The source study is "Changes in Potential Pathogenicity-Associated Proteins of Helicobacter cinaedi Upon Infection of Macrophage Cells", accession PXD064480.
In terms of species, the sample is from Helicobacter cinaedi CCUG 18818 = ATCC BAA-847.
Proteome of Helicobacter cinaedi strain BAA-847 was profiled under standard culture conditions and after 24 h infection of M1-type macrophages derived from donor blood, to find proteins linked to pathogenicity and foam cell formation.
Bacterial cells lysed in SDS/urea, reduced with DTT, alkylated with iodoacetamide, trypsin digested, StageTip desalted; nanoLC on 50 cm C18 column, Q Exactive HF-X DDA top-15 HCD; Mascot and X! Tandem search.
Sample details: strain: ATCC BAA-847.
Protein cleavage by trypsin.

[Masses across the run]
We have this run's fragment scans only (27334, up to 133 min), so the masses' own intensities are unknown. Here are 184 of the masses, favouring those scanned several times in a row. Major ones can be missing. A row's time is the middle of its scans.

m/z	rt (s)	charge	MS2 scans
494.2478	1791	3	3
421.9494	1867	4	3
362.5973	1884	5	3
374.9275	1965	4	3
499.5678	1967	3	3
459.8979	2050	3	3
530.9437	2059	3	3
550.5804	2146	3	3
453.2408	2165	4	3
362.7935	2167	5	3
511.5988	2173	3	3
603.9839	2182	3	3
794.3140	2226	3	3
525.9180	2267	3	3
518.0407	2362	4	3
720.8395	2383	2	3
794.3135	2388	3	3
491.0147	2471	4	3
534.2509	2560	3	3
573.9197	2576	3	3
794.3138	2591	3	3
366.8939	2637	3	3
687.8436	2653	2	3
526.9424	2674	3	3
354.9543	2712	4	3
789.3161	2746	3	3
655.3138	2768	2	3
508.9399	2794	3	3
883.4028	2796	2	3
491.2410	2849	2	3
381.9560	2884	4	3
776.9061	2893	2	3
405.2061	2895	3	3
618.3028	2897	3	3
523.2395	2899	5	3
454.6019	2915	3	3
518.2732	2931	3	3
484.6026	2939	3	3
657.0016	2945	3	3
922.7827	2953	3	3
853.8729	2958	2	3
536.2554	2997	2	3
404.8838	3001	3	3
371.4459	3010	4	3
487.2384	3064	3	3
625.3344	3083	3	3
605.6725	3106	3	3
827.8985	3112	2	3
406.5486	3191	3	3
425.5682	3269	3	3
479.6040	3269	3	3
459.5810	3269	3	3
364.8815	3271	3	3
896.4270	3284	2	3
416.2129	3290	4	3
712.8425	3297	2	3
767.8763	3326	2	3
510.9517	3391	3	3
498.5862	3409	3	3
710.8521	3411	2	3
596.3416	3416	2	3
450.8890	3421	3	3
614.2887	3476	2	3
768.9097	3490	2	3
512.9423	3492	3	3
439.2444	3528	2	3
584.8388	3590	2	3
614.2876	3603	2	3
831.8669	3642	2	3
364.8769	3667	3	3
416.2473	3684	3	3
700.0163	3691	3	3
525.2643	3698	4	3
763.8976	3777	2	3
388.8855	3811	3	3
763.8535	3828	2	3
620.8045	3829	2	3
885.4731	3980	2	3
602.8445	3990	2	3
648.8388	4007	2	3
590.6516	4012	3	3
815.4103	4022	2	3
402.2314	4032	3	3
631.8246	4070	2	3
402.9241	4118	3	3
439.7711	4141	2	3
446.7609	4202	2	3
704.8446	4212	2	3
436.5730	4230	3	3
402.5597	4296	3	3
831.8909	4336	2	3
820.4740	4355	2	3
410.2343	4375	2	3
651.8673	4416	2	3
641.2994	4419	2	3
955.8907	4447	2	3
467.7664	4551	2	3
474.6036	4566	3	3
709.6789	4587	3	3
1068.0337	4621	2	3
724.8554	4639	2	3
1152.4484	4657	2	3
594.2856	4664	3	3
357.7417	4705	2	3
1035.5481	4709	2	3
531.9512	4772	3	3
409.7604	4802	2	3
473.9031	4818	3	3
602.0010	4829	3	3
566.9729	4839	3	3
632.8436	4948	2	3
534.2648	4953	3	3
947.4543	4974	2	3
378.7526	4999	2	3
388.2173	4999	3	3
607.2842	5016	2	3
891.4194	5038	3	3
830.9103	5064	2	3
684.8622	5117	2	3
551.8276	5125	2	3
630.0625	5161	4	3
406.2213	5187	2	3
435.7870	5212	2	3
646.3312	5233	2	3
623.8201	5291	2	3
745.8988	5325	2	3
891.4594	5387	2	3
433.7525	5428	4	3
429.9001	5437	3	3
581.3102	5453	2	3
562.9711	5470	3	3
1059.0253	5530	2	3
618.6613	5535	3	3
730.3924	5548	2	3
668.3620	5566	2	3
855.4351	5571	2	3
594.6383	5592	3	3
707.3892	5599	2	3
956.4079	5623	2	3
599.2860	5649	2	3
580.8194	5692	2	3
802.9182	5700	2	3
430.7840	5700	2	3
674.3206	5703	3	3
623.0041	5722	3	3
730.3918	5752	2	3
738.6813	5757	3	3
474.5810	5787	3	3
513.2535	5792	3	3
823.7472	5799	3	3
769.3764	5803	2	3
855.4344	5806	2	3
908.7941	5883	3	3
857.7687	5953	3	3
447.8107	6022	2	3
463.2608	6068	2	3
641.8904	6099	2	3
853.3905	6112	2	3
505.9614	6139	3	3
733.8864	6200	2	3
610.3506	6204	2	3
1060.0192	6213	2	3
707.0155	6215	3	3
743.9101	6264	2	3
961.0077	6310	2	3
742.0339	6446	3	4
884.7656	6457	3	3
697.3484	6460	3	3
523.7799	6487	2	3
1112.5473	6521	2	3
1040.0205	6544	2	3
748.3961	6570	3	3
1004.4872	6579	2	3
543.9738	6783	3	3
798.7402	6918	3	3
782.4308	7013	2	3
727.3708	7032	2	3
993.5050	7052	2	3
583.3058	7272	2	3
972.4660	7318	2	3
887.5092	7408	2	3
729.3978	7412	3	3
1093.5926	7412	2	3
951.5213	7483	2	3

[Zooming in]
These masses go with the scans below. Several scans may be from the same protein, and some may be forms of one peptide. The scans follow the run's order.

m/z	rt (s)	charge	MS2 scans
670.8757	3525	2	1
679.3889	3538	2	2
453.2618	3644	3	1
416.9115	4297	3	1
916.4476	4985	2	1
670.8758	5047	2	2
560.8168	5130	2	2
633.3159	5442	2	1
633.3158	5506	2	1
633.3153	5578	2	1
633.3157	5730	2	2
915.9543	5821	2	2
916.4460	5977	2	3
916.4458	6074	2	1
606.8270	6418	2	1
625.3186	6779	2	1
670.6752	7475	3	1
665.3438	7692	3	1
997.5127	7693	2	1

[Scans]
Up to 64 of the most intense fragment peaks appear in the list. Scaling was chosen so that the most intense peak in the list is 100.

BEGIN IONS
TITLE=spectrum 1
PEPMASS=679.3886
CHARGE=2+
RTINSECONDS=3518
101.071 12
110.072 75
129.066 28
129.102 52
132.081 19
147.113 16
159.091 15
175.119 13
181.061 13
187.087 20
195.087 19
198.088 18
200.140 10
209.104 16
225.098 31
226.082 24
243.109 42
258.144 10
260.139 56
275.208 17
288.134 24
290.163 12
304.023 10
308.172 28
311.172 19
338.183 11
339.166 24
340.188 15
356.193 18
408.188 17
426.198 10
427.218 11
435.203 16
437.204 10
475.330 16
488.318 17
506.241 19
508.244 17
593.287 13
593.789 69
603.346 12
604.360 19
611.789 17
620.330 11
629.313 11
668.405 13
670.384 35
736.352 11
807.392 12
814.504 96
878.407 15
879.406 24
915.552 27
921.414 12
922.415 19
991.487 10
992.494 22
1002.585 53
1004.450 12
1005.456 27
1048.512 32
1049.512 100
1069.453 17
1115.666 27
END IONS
Peptide: QNLSTPLESLKK [99%]
Protein: C4-dicarboxylate transporter DcuA (HCBAA847_2141, A0AAI8QHT3)
Peak annotations: y1 +K (147.113); y2 +K (275.208); y7 (814.504); y8 +T (915.552); y9 +S (1002.585); y10 +L (1115.666); b2 +QN (243.109); b3 +L (356.193); y1-H2O (129.102); b2-H2O (225.098); b2-NH3 (226.082); b3-H2O (338.183); b3-NH3 (339.166); b4-NH3 (426.198); a1 (101.071); precursor-H2O^2+ (670.384); internal-PLE (340.188); internal-PLES (427.218)

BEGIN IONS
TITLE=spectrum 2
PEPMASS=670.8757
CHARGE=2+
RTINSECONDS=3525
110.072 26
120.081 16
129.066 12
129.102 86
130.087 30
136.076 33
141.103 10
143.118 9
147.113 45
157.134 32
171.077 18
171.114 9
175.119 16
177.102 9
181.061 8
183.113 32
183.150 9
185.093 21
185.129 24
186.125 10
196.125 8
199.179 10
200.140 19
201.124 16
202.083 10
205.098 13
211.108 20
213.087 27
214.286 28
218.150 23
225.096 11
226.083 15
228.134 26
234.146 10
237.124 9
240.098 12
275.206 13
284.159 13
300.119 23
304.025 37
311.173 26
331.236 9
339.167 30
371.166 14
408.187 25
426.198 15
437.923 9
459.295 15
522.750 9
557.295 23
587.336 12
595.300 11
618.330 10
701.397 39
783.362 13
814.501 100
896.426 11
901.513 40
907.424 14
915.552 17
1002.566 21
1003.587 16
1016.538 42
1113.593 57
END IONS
Against scan 1, this peptide measures about 17.03 Da lighter. The peaks in common include scan 1's y1, y2, y7 and y8. Moved by the same mass: scan 1's b2 to 226.083, b3 to 339.167.
Peptide: (-17.03)-QNLSTPLESLKK [99%]
Protein: C4-dicarboxylate transporter DcuA (HCBAA847_2141, A0AAI8QHT3)
Peak annotations: y1 +K (147.113); y2 +K (275.206); y7 (814.501); y8 +T (915.552); b2 +(-17.03)-QN (226.083); b3 +L (339.167); b4 +S (426.198); y1-H2O (129.102); y1-NH3 (130.087); y5-NH3 (587.336); b4-H2O (408.187); a3 (311.173)
Looks chimeric with: INPDSINQQIAK (2+), giving y2 (218.150); b2 (228.134); y3 (331.236); y4 (459.295); y6 (701.397); y8 (901.513); y9 (1016.538); y10 (1113.593)

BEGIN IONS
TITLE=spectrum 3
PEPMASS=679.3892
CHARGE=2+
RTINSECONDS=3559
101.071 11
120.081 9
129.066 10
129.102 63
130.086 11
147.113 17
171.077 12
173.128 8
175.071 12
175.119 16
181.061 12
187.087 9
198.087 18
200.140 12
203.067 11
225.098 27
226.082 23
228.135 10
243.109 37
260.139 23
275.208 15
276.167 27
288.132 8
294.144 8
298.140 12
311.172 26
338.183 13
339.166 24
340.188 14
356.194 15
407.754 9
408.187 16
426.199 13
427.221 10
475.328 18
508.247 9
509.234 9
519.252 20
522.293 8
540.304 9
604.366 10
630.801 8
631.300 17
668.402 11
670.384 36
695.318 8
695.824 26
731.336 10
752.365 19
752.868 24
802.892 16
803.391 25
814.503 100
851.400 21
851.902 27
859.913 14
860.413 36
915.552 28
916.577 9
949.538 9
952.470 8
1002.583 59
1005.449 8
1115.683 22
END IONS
The same precursor as scan 1. Shared peaks include that scan's b2, b3, y1, y2, y7, y8 and y9.
Peptide: QNLSTPLESLKK [99%]
Protein: C4-dicarboxylate transporter DcuA (HCBAA847_2141, A0AAI8QHT3)
Peak annotations: y1 +K (147.113); y2 +K (275.208); y4 +SL (475.328); y5 +E (604.366); y7 +PL (814.503); y7^2+ (407.754); y8 +T (915.552); y9 +S (1002.583); b2 +QN (243.109); b3 +L (356.194); y1-H2O (129.102); y1-NH3 (130.086); b2-H2O (225.098); b2-NH3 (226.082); b3-H2O (338.183); b3-NH3 (339.166); b4-NH3 (426.199); b9-H2O (952.470); a1 (101.071); precursor-H2O^2+ (670.384); internal-NL-CO (200.140); internal-NL (228.135); internal-PLE (340.188); internal-PLES (427.221); internal-PLESL (540.304); internal-PLESLK (668.402)

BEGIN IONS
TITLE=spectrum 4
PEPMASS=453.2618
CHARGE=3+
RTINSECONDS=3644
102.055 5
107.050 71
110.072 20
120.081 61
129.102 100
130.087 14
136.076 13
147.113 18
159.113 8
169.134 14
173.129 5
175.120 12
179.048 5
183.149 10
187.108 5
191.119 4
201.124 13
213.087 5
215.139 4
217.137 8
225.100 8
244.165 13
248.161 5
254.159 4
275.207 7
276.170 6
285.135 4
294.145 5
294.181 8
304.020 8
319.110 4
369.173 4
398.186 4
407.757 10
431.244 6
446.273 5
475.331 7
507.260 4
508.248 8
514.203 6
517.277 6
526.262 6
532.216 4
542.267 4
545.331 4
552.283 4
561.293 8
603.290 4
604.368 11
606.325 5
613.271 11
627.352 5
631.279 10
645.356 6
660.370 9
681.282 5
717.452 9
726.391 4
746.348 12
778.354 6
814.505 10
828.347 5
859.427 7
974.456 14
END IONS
The same neutral mass as scan 3, at another charge. The peaks in common include scan 3's y1, y2, y4, y5, y7 and y7^2+.
Peptide: QNLSTPLESLKK [99%]
Protein: C4-dicarboxylate transporter DcuA (HCBAA847_2141, A0AAI8QHT3)
Peak annotations: y1 +K (147.113); y2 +K (275.207); y4 +SL (475.331); y5 +E (604.368); y6 +L (717.452); y7 +P (814.505); y7^2+ (407.757); y1-H2O (129.102); y1-NH3 (130.087); b2-H2O (225.100); b5-H2O (526.262); E immonium (102.055)

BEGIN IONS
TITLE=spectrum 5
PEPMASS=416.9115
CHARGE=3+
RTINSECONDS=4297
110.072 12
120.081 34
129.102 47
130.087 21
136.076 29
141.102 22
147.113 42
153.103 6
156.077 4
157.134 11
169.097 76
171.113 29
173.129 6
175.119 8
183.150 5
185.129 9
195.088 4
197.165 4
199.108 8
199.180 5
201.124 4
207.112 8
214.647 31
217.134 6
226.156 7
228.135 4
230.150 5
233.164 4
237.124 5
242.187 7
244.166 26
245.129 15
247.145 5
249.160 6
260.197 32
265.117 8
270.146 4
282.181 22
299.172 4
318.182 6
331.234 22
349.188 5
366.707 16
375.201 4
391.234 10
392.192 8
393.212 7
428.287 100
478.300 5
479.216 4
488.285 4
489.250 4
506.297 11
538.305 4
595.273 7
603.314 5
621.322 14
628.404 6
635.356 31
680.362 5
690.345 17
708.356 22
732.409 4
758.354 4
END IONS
Peptide: KTYIDSIPAIK [99%]
Protein: C4-dicarboxylate transporter DcuA (HCBAA847_2141, A0AAI8QHT3)
Peak annotations: y1 +K (147.113); y2 +I (260.197); y3 +A (331.234); y4 +P (428.287); y4^2+ (214.647); y6 +SI (628.404); b2 +KT (230.150); b3 +Y (393.212); b4 +I (506.297); b5 +D (621.322); b6 +S (708.356); y1-H2O (129.102); y1-NH3 (130.087); y2-H2O (242.187); b3-H2O (375.201); b4-H2O (488.285); b5-H2O (603.314); b6-H2O (690.345); a4 (478.300); a6 (680.362); internal-PA-CO (141.102); internal-AI-CO (157.134); internal-PA (169.097); internal-SI-CO (173.129); internal-AI (185.129); internal-SI (201.124); internal-TY-CO (237.124); internal-TY (265.117); internal-IPA (282.181); internal-YIDS (479.216); Y immonium (136.076)

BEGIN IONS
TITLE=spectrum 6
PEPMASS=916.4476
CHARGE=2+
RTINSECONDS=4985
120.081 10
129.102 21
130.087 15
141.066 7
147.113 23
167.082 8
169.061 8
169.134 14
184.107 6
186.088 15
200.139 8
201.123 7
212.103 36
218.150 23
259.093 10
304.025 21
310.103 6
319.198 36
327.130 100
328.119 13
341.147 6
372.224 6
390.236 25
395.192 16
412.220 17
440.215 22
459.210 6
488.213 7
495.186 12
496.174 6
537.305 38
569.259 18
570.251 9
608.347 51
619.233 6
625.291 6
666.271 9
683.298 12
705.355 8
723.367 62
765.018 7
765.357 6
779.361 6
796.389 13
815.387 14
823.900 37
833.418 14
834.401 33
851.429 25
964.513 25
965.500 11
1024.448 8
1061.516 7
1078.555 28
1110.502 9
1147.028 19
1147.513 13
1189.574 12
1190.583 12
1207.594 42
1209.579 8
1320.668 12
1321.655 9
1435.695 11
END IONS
Peptide: ANPNDIENLQN(+0.98)AFATAK [99%]
Protein: C4-dicarboxylate transporter DcuA (HCBAA847_2141, A0AAI8QHT3)
Peak annotations: y1 +K (147.113); y2 +A (218.150); y3 +T (319.198); y4 +A (390.236); y5 +F (537.305); y6 +A (608.347); y7 +N(+0.98) (723.367); y8 +Q (851.429); y9 +L (964.513); y10 +N (1078.555); y11 +E (1207.594); y12 +I (1320.668); y13 +D (1435.695); y15^2+ +PN (823.900); b2 +AN (186.088); b6 (625.291); y1-H2O (129.102); y1-NH3 (130.087); y2-H2O (200.139); y2-NH3 (201.123); y4-H2O (372.224); y7-H2O (705.355); y8-H2O (833.418); y8-NH3 (834.401); y10-NH3 (1061.516); y11-H2O (1189.574); y11-NH3 (1190.583); y15-NH3^2+ (815.387); b2-NH3 (169.061); b5-NH3 (495.186); internal-NP-CO (184.107); internal-NP (212.103); internal-PND (327.130); internal-PNDI (440.215); internal-PNDIE (569.259); internal-PNDIEN (683.298); F immonium (120.081)

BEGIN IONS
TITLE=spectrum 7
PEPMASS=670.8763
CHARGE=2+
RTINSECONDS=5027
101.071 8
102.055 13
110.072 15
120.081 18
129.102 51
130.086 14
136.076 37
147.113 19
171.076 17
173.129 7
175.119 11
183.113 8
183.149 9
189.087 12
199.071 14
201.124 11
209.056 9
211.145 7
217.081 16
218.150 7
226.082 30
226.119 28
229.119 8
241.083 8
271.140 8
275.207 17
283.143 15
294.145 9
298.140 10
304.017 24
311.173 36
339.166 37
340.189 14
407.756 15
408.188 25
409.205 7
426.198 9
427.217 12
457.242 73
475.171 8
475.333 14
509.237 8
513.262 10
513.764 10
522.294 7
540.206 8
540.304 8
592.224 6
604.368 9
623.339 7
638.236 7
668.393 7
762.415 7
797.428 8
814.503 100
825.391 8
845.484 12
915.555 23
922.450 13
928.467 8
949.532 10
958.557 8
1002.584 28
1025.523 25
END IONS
Same precursor as scan 2, but 25 min later. The peaks in common include that scan's b2, b3, b4, y1, y2, y7 and y8.
Peptide: (-17.03)-QNLSTPLESLKK [99%]
Protein: C4-dicarboxylate transporter DcuA (HCBAA847_2141, A0AAI8QHT3)
Peak annotations: y1 +K (147.113); y2 +K (275.207); y5 +ESL (604.368); y7 +PL (814.503); y7^2+ (407.756); y8 +T (915.555); y9 +S (1002.584); b2 +(-17.03)-QN (226.082); b3 +L (339.166); b4 +S (426.198); y1-H2O (129.102); y1-NH3 (130.086); b2-NH3 (209.056); b4-H2O (408.188); b5-H2O (509.237); a3 (311.173); internal-PLE (340.189); internal-PLES (427.217); internal-PLESL (540.304); Q immonium (101.071); E immonium (102.055)

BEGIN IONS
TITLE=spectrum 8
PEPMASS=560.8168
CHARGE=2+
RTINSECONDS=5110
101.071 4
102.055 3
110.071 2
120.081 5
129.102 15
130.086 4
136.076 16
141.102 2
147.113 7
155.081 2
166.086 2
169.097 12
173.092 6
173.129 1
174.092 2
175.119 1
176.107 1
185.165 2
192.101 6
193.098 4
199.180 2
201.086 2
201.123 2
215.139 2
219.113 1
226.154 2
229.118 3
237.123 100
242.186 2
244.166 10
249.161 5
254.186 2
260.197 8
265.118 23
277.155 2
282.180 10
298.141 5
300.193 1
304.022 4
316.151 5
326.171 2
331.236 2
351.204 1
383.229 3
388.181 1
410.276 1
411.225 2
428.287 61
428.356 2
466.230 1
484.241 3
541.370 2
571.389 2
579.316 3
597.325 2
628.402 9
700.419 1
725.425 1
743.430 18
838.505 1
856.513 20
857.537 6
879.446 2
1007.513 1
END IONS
Relative to scan 5, this peptide measures about 128.09 Da lighter. The peaks in common include scan 5's y1, y2, y3, y4 and y6. Moved by the same mass: scan 5's b3 to 265.118 (b2 here).
Peptide: TYIDSIPAIK [99%]
Protein: C4-dicarboxylate transporter DcuA (HCBAA847_2141, A0AAI8QHT3)
Peak annotations: y1 +K (147.113); y2 +I (260.197); y3 +A (331.236); y4 +P (428.287); y5 +I (541.370); y6 +S (628.402); y7 +D (743.430); y8 +I (856.513); b2 +TY (265.118); y1-H2O (129.102); y1-NH3 (130.086); y2-H2O (242.186); y4-H2O (410.276); y7-H2O (725.425); y8-H2O (838.505); a2 (237.123); internal-PA-CO (141.102); internal-PA (169.097); internal-SI-CO (173.129); internal-SI (201.123); internal-ID (229.118); internal-YI-CO (249.161); internal-YI (277.155); internal-IPA (282.180); internal-IDS-H2O (298.141); internal-IDS (316.151); Y immonium (136.076)

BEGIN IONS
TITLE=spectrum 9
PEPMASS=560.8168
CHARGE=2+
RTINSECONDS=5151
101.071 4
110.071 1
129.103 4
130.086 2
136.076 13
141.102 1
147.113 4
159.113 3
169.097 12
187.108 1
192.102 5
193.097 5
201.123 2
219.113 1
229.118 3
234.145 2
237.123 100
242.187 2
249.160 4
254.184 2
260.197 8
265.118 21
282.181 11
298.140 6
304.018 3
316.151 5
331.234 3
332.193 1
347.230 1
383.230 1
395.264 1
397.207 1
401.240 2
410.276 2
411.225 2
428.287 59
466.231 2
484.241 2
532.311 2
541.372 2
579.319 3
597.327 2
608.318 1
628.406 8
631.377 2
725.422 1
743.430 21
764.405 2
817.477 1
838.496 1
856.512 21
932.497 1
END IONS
Same precursor as scan 8. The peaks in common include scan 8's y1, y2, y3, y4, y5, y6, y7 and y8.
Peptide: TYIDSIPAIK [99%]
Protein: C4-dicarboxylate transporter DcuA (HCBAA847_2141, A0AAI8QHT3)
Peak annotations: y1 +K (147.113); y2 +I (260.197); y3 +A (331.234); y4 +P (428.287); y5 +I (541.372); y6 +S (628.406); y7 +D (743.430); y8 +I (856.512); b2 +TY (265.118); y1-H2O (129.103); y1-NH3 (130.086); y2-H2O (242.187); y4-H2O (410.276); y7-H2O (725.422); y8-H2O (838.496); a2 (237.123); internal-PA-CO (141.102); internal-PA (169.097); internal-SI (201.123); internal-ID (229.118); internal-IPA (282.181); internal-IDS-H2O (298.140); internal-IDS (316.151); internal-IPAI (395.264); Y immonium (136.076)

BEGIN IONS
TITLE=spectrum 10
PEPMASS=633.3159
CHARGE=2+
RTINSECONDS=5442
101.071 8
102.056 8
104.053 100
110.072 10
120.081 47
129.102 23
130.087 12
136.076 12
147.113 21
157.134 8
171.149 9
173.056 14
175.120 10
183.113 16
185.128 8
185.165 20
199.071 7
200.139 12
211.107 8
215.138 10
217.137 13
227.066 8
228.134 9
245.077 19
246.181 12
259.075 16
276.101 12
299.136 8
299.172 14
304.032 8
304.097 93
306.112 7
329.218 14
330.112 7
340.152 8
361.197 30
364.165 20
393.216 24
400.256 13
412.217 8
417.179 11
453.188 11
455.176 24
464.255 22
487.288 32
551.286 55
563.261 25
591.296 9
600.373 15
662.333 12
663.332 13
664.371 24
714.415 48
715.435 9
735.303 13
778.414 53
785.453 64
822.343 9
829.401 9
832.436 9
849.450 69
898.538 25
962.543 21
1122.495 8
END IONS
Peptide: DGMLANLSAM(+15.99)VK [99%]
Protein: C4-dicarboxylate transporter DcuA (HCBAA847_2141, A0AAI8QHT3)
Peak annotations: y1 +K (147.113); y2 +V (246.181); y3 +M(+15.99) (393.216); y4 +A (464.255); y5 +S (551.286); y6 +L (664.371); y7 +N (778.414); y8 +A (849.450); y9 +L (962.543); b2 +DG (173.056); b3 +M (304.097); b4 +L (417.179); y1-H2O (129.102); y1-NH3 (130.087); y3-CH4SO (329.218); y4-CH4SO (400.256); y5-CH4SO (487.288); y6-CH4SO (600.373); y7-CH4SO (714.415); y8-CH4SO (785.453); y9-CH4SO (898.538); a3 (276.101); internal-LA-CO (157.134); internal-LA (185.128); internal-NL-CO (200.139); internal-NL (228.134); internal-LAN (299.172); internal-SAM(+15.99) (306.112); M immonium (104.053)

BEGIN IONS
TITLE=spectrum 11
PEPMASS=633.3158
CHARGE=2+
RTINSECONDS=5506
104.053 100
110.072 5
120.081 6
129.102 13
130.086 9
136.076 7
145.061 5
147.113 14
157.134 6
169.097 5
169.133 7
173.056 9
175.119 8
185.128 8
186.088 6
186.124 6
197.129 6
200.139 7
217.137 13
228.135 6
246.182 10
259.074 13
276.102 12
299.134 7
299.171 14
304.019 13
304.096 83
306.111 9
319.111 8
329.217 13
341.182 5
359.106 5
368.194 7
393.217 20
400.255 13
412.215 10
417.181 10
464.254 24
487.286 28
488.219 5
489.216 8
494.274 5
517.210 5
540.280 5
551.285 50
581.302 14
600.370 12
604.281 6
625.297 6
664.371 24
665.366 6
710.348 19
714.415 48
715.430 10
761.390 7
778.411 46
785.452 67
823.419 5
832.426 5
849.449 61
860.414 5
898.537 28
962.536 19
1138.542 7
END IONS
The same precursor as scan 10. Recurring here: that scan's y2, y3, y4, y5, y6, y7, y8 and y9.
Peptide: DGMLANLSAM(+15.99)VK [99%]
Protein: C4-dicarboxylate transporter DcuA (HCBAA847_2141, A0AAI8QHT3)
Peak annotations: y1 +K (147.113); y2 +V (246.182); y3 +M(+15.99) (393.217); y4 +A (464.254); y5 +S (551.285); y6 +L (664.371); y7 +N (778.411); y8 +A (849.449); y9 +L (962.536); b2 +DG (173.056); b3 +M (304.096); b4 +L (417.181); b5 +A (488.219); y1-H2O (129.102); y1-NH3 (130.086); y3-CH4SO (329.217); y4-CH4SO (400.255); y5-CH4SO (487.286); y6-CH4SO (600.370); y7-CH4SO (714.415); y7-NH3 (761.390); y8-CH4SO (785.452); y8-NH3 (832.426); y9-CH4SO (898.537); a2 (145.061); a3 (276.102); internal-LA-CO (157.134); internal-LA (185.128); internal-AN (186.088); internal-NL-CO (200.139); internal-NL (228.135); internal-LAN (299.171); internal-SAM(+15.99) (306.111); M immonium (104.053)

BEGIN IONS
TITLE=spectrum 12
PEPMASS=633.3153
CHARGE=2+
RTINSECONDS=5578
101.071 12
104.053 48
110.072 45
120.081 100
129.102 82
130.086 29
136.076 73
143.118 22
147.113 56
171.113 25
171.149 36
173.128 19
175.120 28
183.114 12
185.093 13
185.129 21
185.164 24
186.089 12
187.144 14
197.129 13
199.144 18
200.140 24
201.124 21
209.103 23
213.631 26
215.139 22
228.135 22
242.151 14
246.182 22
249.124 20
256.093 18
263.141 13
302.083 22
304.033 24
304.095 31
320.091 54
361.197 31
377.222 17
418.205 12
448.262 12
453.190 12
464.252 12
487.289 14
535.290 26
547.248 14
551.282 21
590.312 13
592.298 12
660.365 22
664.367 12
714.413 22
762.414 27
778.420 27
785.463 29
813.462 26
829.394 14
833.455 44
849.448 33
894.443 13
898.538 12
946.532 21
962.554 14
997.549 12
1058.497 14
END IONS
Peptide: DGM(+15.99)LANLSAMVK [99%]
Protein: C4-dicarboxylate transporter DcuA (HCBAA847_2141, A0AAI8QHT3)
Peak annotations: y1 +K (147.113); y2 +V (246.182); y3 +M (377.222); y4 +A (448.262); y5 +S (535.290); y7 +NL (762.414); y8 +A (833.455); y9 +L (946.532); b3 +DGM(+15.99) (320.091); y1-H2O (129.102); y1-NH3 (130.086); b3-CH4SO (256.093); b3-H2O (302.083); M immonium (104.053)

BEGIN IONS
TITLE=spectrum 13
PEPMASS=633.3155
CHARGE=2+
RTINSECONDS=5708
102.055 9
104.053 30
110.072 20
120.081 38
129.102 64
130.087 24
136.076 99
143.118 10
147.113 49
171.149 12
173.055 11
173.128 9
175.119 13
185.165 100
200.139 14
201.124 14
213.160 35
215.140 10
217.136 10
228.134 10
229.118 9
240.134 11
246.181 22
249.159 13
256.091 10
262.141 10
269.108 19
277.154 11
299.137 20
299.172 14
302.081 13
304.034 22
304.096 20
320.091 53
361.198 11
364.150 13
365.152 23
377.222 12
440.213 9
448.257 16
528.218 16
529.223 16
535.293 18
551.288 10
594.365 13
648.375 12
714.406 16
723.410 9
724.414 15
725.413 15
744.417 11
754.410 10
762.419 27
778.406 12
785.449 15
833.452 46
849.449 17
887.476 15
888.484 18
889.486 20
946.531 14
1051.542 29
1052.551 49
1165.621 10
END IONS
Same precursor as scan 12, but 2 min later. Shared peaks include that scan's y1, y2, y3, y4, y5, y7, y8 and y9.
Peptide: DGM(+15.99)LANLSAMVK [99%]
Protein: C4-dicarboxylate transporter DcuA (HCBAA847_2141, A0AAI8QHT3)
Peak annotations: y1 +K (147.113); y2 +V (246.181); y3 +M (377.222); y4 +A (448.257); y5 +S (535.293); y6 +L (648.375); y7 +N (762.419); y8 +A (833.452); y9 +L (946.531); b2 +DG (173.055); b3 +M(+15.99) (320.091); y1-H2O (129.102); y1-NH3 (130.087); b3-CH4SO (256.091); b3-H2O (302.081); b5-CH4SO (440.213); internal-LAN (299.172); M immonium (104.053)

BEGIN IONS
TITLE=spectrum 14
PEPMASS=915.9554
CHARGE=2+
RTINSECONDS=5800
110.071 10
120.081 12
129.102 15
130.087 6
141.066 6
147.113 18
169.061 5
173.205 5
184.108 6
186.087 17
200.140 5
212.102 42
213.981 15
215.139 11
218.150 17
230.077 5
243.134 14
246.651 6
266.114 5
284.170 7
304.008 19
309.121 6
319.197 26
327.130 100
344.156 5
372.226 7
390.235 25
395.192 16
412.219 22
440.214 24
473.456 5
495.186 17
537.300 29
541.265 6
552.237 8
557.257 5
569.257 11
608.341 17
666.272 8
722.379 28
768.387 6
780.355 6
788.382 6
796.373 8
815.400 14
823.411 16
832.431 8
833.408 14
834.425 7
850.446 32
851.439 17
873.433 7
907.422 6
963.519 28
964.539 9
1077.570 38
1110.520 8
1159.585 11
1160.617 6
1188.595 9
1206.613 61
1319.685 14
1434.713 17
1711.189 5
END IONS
Against scan 6, the neutral mass is about 0.98 Da lighter. Shared peaks include that scan's b2, y1, y2, y3, y4, y5 and y6. Shifted by that mass: that scan's y7 to 722.379, y8 to 850.446, y9 to 963.519, y10 to 1077.570, y11 to 1206.613.
Peptide: ANPNDIENLQNAFATAK [99%]
Protein: C4-dicarboxylate transporter DcuA (HCBAA847_2141, A0AAI8QHT3)
Peak annotations: y1 +K (147.113); y2 +A (218.150); y3 +T (319.197); y4 +A (390.235); y5 +F (537.300); y6 +A (608.341); y7 +N (722.379); y8 +Q (850.446); y9 +L (963.519); y10 +N (1077.570); y11 +E (1206.613); y12 +I (1319.685); y13 +D (1434.713); y15^2+ +PN (823.411); b2 +AN (186.087); y1-H2O (129.102); y1-NH3 (130.087); y2-H2O (200.140); y4-H2O (372.226); y8-H2O (832.431); y8-NH3 (833.408); y11-H2O (1188.595); b2-NH3 (169.061); b3-NH3 (266.114); b5-NH3 (495.186); internal-NP-CO (184.108); internal-NP (212.102); internal-IE-CO (215.139); internal-ND (230.077); internal-IE (243.134); internal-PND (327.130); internal-PNDI (440.214); internal-PNDIE (569.257); F immonium (120.081)

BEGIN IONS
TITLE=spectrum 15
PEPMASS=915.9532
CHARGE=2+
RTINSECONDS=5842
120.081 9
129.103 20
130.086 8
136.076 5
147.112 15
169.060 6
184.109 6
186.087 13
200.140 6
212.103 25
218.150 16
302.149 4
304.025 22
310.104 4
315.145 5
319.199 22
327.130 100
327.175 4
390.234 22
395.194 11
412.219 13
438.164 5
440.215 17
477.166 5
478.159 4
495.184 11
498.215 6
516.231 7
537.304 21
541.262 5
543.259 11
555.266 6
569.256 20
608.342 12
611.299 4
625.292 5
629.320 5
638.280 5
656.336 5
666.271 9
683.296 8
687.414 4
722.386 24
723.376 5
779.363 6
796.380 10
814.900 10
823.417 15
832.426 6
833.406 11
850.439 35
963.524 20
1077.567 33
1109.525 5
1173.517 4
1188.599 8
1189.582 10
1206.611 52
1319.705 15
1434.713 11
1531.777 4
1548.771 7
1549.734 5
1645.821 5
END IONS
Same precursor as scan 14. Recurring here: that scan's y7, y8, y9, y10, y11, y12, y13 and y15^2+.
Peptide: ANPNDIENLQNAFATAK [99%]
Protein: C4-dicarboxylate transporter DcuA (HCBAA847_2141, A0AAI8QHT3)
Peak annotations: y1 +K (147.112); y2 +A (218.150); y3 +T (319.199); y4 +A (390.234); y5 +F (537.304); y6 +A (608.342); y7 +N (722.386); y8 +Q (850.439); y9 +L (963.524); y10 +N (1077.567); y11 +E (1206.611); y12 +I (1319.705); y13 +D (1434.713); y14 +N (1548.771); y15 +P (1645.821); y15^2+ (823.417); b2 +AN (186.087); b6 (625.292); b10 (1109.525); y1-H2O (129.103); y1-NH3 (130.086); y2-H2O (200.140); y8-H2O (832.426); y8-NH3 (833.406); y11-H2O (1188.599); y11-NH3 (1189.582); y15-NH3^2+ (814.900); b2-NH3 (169.060); b5-NH3 (495.184); internal-NP-CO (184.109); internal-NP (212.103); internal-PND (327.130); internal-PNDI (440.215); internal-PNDIE (569.256); internal-PNDIEN (683.296); F immonium (120.081)

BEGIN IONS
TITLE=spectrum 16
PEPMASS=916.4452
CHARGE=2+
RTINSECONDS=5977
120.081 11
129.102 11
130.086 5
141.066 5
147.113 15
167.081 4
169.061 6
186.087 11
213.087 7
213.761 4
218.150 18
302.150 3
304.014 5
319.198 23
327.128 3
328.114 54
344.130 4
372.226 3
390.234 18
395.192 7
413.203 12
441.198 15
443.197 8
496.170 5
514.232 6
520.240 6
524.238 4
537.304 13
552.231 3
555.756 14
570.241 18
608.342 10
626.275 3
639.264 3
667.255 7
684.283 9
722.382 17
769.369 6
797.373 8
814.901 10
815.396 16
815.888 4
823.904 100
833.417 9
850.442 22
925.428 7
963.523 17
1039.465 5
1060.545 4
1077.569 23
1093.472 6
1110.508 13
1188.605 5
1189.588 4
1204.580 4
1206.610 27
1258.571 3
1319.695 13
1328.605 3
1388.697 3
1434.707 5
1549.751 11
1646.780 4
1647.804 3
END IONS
Same precursor as scan 6, but 17 min later. A modification may sit on another residue here, which would move the fragments between the two sites. Shared peaks include scan 6's b2, y1, y2, y3, y4, y5, y6 and y15^2+.
Peptide: ANPN(+0.98)DIENLQNAFATAK [98%]
Protein: C4-dicarboxylate transporter DcuA (HCBAA847_2141, A0AAI8QHT3)
Peak annotations: y1 +K (147.113); y2 +A (218.150); y3 +T (319.198); y4 +A (390.234); y5 +F (537.304); y6 +A (608.342); y7 +N (722.382); y8 +Q (850.442); y9 +L (963.523); y10 +N (1077.569); y11 +E (1206.610); y12 +I (1319.695); y14 +N(+0.98)D (1549.751); y15^2+ +P (823.904); b2 +AN (186.087); b6 (626.275); b10 (1110.508); y1-H2O (129.102); y1-NH3 (130.086); y4-H2O (372.226); y8-NH3 (833.417); y10-NH3 (1060.545); y11-H2O (1188.605); y11-NH3 (1189.588); y15-H2O^2+ (814.901); y15-NH3^2+ (815.396); b2-NH3 (169.061); b5-NH3 (496.170); b10-NH3 (1093.472); internal-PN(+0.98) (213.087); internal-NPN(+0.98) (327.128); internal-PN(+0.98)D (328.114); internal-PN(+0.98)DI (441.198); internal-PN(+0.98)DIE (570.241); internal-PN(+0.98)DIEN (684.283); F immonium (120.081)

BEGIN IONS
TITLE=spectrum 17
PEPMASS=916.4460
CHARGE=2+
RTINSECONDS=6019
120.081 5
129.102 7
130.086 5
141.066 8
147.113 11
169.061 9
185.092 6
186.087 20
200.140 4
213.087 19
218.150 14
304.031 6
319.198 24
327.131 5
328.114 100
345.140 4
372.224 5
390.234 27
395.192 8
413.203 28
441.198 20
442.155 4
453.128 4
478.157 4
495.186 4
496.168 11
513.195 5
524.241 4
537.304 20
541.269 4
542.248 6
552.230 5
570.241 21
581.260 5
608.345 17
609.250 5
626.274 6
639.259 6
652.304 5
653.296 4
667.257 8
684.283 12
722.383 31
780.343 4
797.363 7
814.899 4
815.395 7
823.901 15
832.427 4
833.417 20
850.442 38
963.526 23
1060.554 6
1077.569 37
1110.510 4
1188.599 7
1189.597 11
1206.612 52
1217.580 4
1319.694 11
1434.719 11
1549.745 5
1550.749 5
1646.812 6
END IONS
Same precursor as scan 16. Shared peaks include that scan's y7, y8, y9, y10, y11, y12, y14 and y15^2+.
Peptide: ANPN(+0.98)DIENLQNAFATAK [99%]
Protein: C4-dicarboxylate transporter DcuA (HCBAA847_2141, A0AAI8QHT3)
Peak annotations: y1 +K (147.113); y2 +A (218.150); y3 +T (319.198); y4 +A (390.234); y5 +F (537.304); y6 +A (608.345); y7 +N (722.383); y8 +Q (850.442); y9 +L (963.526); y10 +N (1077.569); y11 +E (1206.612); y12 +I (1319.694); y13 +D (1434.719); y14 +N(+0.98) (1549.745); y15 +P (1646.812); y15^2+ (823.901); b2 +AN (186.087); b5 +PN(+0.98)D (513.195); b6 +I (626.274); b10 (1110.510); y1-H2O (129.102); y1-NH3 (130.086); y2-H2O (200.140); y4-H2O (372.224); y8-H2O (832.427); y8-NH3 (833.417); y11-H2O (1188.599); y15-H2O^2+ (814.899); y15-NH3^2+ (815.395); b2-NH3 (169.061); b5-H2O (495.186); b5-NH3 (496.168); b6-NH3 (609.250); internal-PN(+0.98)-CO (185.092); internal-PN(+0.98) (213.087); internal-NPN(+0.98) (327.131); internal-PN(+0.98)D (328.114); internal-PN(+0.98)DI (441.198); internal-NPN(+0.98)D (442.155); internal-PN(+0.98)DIE (570.241); internal-PN(+0.98)DIEN (684.283); F immonium (120.081); y14 13C (1550.749)

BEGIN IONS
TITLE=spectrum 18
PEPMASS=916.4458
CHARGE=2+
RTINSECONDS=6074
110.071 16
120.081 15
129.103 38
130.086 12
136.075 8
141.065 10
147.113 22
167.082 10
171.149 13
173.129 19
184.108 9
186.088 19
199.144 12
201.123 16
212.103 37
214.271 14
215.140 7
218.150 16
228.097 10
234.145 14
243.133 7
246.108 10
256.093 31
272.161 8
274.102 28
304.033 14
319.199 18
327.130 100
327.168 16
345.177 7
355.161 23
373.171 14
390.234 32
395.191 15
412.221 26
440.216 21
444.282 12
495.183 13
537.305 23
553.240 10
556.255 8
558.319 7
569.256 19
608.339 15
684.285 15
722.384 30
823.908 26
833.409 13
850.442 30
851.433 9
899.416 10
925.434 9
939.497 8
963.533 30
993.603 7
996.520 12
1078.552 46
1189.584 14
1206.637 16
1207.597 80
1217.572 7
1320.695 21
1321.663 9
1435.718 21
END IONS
The same precursor as scan 17. A modification may sit on another residue here, which would move the fragments between the two sites. The peaks in common include that scan's y3, y4, y5, y6, y7, y8, y9 and y15^2+.
Peptide: ANPNDIEN(+0.98)LQNAFATAK [99%]
Protein: C4-dicarboxylate transporter DcuA (HCBAA847_2141, A0AAI8QHT3)
Peak annotations: y1 +K (147.113); y2 +A (218.150); y3 +T (319.199); y4 +A (390.234); y5 +F (537.305); y6 +A (608.339); y7 +N (722.384); y8 +Q (850.442); y9 +L (963.533); y10 +N(+0.98) (1078.552); y11 +E (1207.597); y12 +I (1320.695); y13 +D (1435.718); y15^2+ +PN (823.908); b2 +AN (186.088); y1-H2O (129.103); y1-NH3 (130.086); y2-NH3 (201.123); y8-NH3 (833.409); y11-H2O (1189.584); b5-NH3 (495.183); internal-NP-CO (184.108); internal-NP (212.103); internal-IE-CO (215.140); internal-IE (243.133); internal-PND (327.130); internal-PNDI (440.216); internal-PNDIE (569.256); internal-PNDIEN(+0.98) (684.285); F immonium (120.081)

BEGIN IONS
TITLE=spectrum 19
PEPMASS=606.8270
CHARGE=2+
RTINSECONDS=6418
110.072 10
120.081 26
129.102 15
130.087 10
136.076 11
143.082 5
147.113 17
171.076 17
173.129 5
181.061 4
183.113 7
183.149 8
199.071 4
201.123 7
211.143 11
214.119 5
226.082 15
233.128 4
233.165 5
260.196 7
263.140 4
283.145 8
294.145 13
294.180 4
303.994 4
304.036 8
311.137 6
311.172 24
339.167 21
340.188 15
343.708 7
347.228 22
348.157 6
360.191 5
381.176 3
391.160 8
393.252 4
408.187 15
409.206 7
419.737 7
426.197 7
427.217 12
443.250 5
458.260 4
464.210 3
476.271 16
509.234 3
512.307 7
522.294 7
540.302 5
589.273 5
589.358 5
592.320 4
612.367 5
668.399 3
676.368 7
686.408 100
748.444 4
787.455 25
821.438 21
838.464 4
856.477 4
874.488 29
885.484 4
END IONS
Compared with scan 2, the neutral mass is about 128.10 Da lighter. Recurring here: that scan's b2, b3, b4 and y1. Moved by the same mass: that scan's y7 to 686.408 (y6 here), y8 to 787.455 (y7 here).
Peptide: (-17.03)-QNLSTPLESLK [99%]
Protein: C4-dicarboxylate transporter DcuA (HCBAA847_2141, A0AAI8QHT3)
Peak annotations: y1 +K (147.113); y2 +L (260.196); y3 +S (347.228); y4 +E (476.271); y5 +L (589.358); y6 +P (686.408); y6^2+ (343.708); y7 +T (787.455); y8 +S (874.488); b2 +(-17.03)-QN (226.082); b3 +L (339.167); b4 +S (426.197); y1-H2O (129.102); y1-NH3 (130.087); y4-H2O (458.260); y6-H2O (668.399); y8-H2O (856.477); b4-H2O (408.187); b5-H2O (509.234); a3 (311.172); internal-LS-CO (173.129); internal-LS-H2O (183.113); internal-PL-CO (183.149); internal-LS (201.123); internal-PL (211.143); internal-PLE (340.188); internal-PLES (427.217); internal-LESL (443.250); internal-PLESL (540.302)

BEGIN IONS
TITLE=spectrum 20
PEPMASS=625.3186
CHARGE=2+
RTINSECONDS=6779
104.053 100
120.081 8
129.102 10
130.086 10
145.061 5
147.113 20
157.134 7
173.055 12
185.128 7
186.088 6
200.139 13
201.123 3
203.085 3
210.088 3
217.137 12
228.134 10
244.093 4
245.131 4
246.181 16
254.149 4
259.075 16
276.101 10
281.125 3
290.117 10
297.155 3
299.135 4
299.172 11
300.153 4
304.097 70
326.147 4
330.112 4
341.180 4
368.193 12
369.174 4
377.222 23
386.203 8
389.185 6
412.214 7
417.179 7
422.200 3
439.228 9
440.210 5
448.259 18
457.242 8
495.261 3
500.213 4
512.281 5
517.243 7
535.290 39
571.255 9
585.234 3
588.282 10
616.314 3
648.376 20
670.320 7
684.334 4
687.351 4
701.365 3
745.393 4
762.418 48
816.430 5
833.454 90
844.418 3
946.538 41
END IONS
Compared with scan 12, the neutral mass is about 15.99 Da lighter. Recurring here: that scan's y1, y2, y3, y4, y5, y7, y8 and y9. Moved by the same mass: scan 12's b3 to 304.097.
Peptide: DGMLANLSAMVK [99%]
Protein: C4-dicarboxylate transporter DcuA (HCBAA847_2141, A0AAI8QHT3)
Peak annotations: y1 +K (147.113); y2 +V (246.181); y3 +M (377.222); y4 +A (448.259); y5 +S (535.290); y6 +L (648.376); y7 +N (762.418); y8 +A (833.454); y9 +L (946.538); b2 +DG (173.055); b3 +M (304.097); b4 +L (417.179); y1-H2O (129.102); y1-NH3 (130.086); y7-NH3 (745.393); y8-NH3 (816.430); b6-NH3 (585.234); a2 (145.061); a3 (276.101); a4 (389.185); precursor-H2O^2+ (616.314); internal-LA-CO (157.134); internal-LA (185.128); internal-AN (186.088); internal-NL-CO (200.139); internal-LS (201.123); internal-AM (203.085); internal-ML-CO (217.137); internal-NL (228.134); internal-ML (245.131); internal-SAM (290.117); internal-LAN (299.172); internal-ANLS (386.203); M immonium (104.053)

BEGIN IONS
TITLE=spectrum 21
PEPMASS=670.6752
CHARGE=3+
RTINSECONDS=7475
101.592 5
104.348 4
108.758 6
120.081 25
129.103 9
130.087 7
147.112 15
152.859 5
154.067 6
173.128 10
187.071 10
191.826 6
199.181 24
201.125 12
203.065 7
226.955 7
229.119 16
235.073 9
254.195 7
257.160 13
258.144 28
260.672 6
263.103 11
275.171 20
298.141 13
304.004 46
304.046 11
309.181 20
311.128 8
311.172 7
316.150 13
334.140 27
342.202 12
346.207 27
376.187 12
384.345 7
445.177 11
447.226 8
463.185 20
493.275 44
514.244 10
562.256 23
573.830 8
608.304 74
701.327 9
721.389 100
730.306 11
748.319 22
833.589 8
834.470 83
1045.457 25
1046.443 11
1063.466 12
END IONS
Peptide: LDSM(+15.99)VGELDSILLDFAQK [99%]
Protein: C4-dicarboxylate transporter DcuA (HCBAA847_2141, A0AAI8QHT3)
Peak annotations: y1 +K (147.112); y2 +Q (275.171); y3 +A (346.207); y4 +F (493.275); y5 +D (608.304); y6 +L (721.389); y7 +L (834.470); b2 +LD (229.119); b3 +S (316.150); b4 +M(+15.99) (463.185); b5 +V (562.256); b7 +GE (748.319); b10 +LDS (1063.466); y1-H2O (129.103); y1-NH3 (130.087); y2-H2O (257.160); y2-NH3 (258.144); b3-H2O (298.141); b4-H2O (445.177); b7-H2O (730.306); b10-H2O (1045.457); a2 (201.125); internal-GE (187.071); internal-DS (203.065); internal-SM(+15.99) (235.073); internal-DF (263.103); internal-SM(+15.99)V (334.140); internal-LLD (342.202); internal-LDF (376.187); internal-LDFA (447.226); F immonium (120.081)

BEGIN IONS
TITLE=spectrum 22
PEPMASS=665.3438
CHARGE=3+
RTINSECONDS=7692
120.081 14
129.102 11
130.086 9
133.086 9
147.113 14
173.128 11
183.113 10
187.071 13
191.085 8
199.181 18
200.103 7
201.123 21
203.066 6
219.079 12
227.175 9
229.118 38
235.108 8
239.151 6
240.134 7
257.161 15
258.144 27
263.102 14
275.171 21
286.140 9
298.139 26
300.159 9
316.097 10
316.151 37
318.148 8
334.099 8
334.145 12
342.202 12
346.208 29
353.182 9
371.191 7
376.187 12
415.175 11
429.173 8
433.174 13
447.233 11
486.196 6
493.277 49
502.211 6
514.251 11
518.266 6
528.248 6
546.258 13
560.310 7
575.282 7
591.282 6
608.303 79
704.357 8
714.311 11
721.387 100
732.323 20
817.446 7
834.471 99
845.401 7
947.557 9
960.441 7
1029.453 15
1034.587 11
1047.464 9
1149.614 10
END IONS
Compared with scan 21, the neutral mass is about 15.99 Da lighter. The peaks in common include that scan's b3, y1, y2, y3, y4, y5, y6 and y7. Moved by the same mass: that scan's b5 to 546.258, b7 to 732.323, b10 to 1047.464.
Peptide: LDSMVGELDSILLDFAQK [99%]
Protein: C4-dicarboxylate transporter DcuA (HCBAA847_2141, A0AAI8QHT3)
Peak annotations: y1 +K (147.113); y2 +Q (275.171); y3 +A (346.208); y4 +F (493.277); y5 +D (608.303); y6 +L (721.387); y7 +L (834.471); y8 +I (947.557); y9 +S (1034.587); y10 +D (1149.614); b2 +LD (229.118); b3 +S (316.151); b5 +MV (546.258); b7 +GE (732.323); b8 +L (845.401); b9 +D (960.441); b10 +S (1047.464); y1-H2O (129.102); y1-NH3 (130.086); y2-H2O (257.161); y2-NH3 (258.144); y5-NH3 (591.282); y6-NH3 (704.357); y7-NH3 (817.446); b3-H2O (298.139); b5-H2O (528.248); b7-H2O (714.311); b10-H2O (1029.453); a2 (201.123); a5 (518.266); internal-GE (187.071); internal-SM-CO (191.085); internal-IL-CO (199.181); internal-AQ (200.103); internal-DS (203.066); internal-SM (219.079); internal-IL (227.175); internal-DF-CO (235.108); internal-DF (263.102); internal-VGE (286.140); internal-SMV (318.148); internal-LLD (342.202); internal-LDF (376.187); internal-DSMV (433.174); F immonium (120.081)

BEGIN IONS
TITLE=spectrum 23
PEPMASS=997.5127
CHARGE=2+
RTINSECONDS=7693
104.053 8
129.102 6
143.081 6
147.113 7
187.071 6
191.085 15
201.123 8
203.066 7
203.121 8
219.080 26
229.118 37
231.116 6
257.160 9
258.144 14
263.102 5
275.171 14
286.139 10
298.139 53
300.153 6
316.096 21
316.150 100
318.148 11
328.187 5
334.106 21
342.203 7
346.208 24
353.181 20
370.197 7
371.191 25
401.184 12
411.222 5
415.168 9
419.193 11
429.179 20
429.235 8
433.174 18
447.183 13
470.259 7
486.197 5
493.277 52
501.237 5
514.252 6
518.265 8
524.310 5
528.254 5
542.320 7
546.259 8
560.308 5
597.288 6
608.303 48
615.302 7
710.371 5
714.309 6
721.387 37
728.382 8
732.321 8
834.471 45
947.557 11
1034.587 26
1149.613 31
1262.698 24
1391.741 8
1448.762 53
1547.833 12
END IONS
The same neutral mass as scan 22, in a different charge state and at about the same time. The peaks in common include that scan's y3, y4, y5, y6, y7, y8, y9 and y10.
Peptide: LDSMVGELDSILLDFAQK [99%]
Protein: C4-dicarboxylate transporter DcuA (HCBAA847_2141, A0AAI8QHT3)
Peak annotations: y1 +K (147.113); y2 +Q (275.171); y3 +A (346.208); y4 +F (493.277); y5 +D (608.303); y6 +L (721.387); y7 +L (834.471); y8 +I (947.557); y9 +S (1034.587); y10 +D (1149.613); y11 +L (1262.698); y12 +E (1391.741); y13 +G (1448.762); y14 +V (1547.833); b2 +LD (229.118); b3 +S (316.150); b5 +MV (546.259); b7 +GE (732.321); y1-H2O (129.102); y2-H2O (257.160); y2-NH3 (258.144); b3-H2O (298.139); b4-H2O (429.179); b7-H2O (714.309); a2 (201.123); a5 (518.265); internal-GE (187.071); internal-SM-CO (191.085); internal-DS (203.066); internal-MV-CO (203.121); internal-SM (219.080); internal-MV (231.116); internal-DF (263.102); internal-VGE (286.139); internal-GEL (300.153); internal-DSM-H2O (316.096); internal-SMV (318.148); internal-DSM (334.106); internal-LLD (342.203); internal-LDSI (429.235); internal-DSMV (433.174); M immonium (104.053)

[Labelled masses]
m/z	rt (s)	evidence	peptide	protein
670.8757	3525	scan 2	(-17.03)-QNLSTPLESLKK	C4-dicarboxylate transporter DcuA (A0AAI8QHT3)
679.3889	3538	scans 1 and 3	QNLSTPLESLKK	C4-dicarboxylate transporter DcuA (A0AAI8QHT3)
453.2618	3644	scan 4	QNLSTPLESLKK	C4-dicarboxylate transporter DcuA (A0AAI8QHT3)
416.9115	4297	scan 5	KTYIDSIPAIK	C4-dicarboxylate transporter DcuA (A0AAI8QHT3)
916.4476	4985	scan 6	ANPNDIENLQN(+0.98)AFATAK	C4-dicarboxylate transporter DcuA (A0AAI8QHT3)
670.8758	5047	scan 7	(-17.03)-QNLSTPLESLKK	C4-dicarboxylate transporter DcuA (A0AAI8QHT3)
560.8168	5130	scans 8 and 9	TYIDSIPAIK	C4-dicarboxylate transporter DcuA (A0AAI8QHT3)
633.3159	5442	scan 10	DGMLANLSAM(+15.99)VK	C4-dicarboxylate transporter DcuA (A0AAI8QHT3)
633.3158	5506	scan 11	DGMLANLSAM(+15.99)VK	C4-dicarboxylate transporter DcuA (A0AAI8QHT3)
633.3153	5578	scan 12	DGM(+15.99)LANLSAMVK	C4-dicarboxylate transporter DcuA (A0AAI8QHT3)
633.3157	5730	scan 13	DGM(+15.99)LANLSAMVK	C4-dicarboxylate transporter DcuA (A0AAI8QHT3)
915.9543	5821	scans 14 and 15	ANPNDIENLQNAFATAK	C4-dicarboxylate transporter DcuA (A0AAI8QHT3)
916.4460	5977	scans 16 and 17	ANPN(+0.98)DIENLQNAFATAK	C4-dicarboxylate transporter DcuA (A0AAI8QHT3)
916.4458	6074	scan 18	ANPNDIEN(+0.98)LQNAFATAK	C4-dicarboxylate transporter DcuA (A0AAI8QHT3)
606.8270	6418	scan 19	(-17.03)-QNLSTPLESLK	C4-dicarboxylate transporter DcuA (A0AAI8QHT3)
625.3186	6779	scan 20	DGMLANLSAMVK	C4-dicarboxylate transporter DcuA (A0AAI8QHT3)
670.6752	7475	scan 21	LDSM(+15.99)VGELDSILLDFAQK	C4-dicarboxylate transporter DcuA (A0AAI8QHT3)
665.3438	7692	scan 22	LDSMVGELDSILLDFAQK	C4-dicarboxylate transporter DcuA (A0AAI8QHT3)
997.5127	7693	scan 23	LDSMVGELDSILLDFAQK	C4-dicarboxylate transporter DcuA (A0AAI8QHT3)

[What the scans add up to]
- Scans 1, 2, 3, 4, 5, 6, 7, 8, 9, 10, 11, 12, 13, 14, 15, 16, 17, 18, 19, 20, 21, 22 and 23: 7 peptides of C4-dicarboxylate transporter DcuA (HCBAA847_2141, A0AAI8QHT3). These scans cover residues 298-336 and 359-388 of its 579 residues.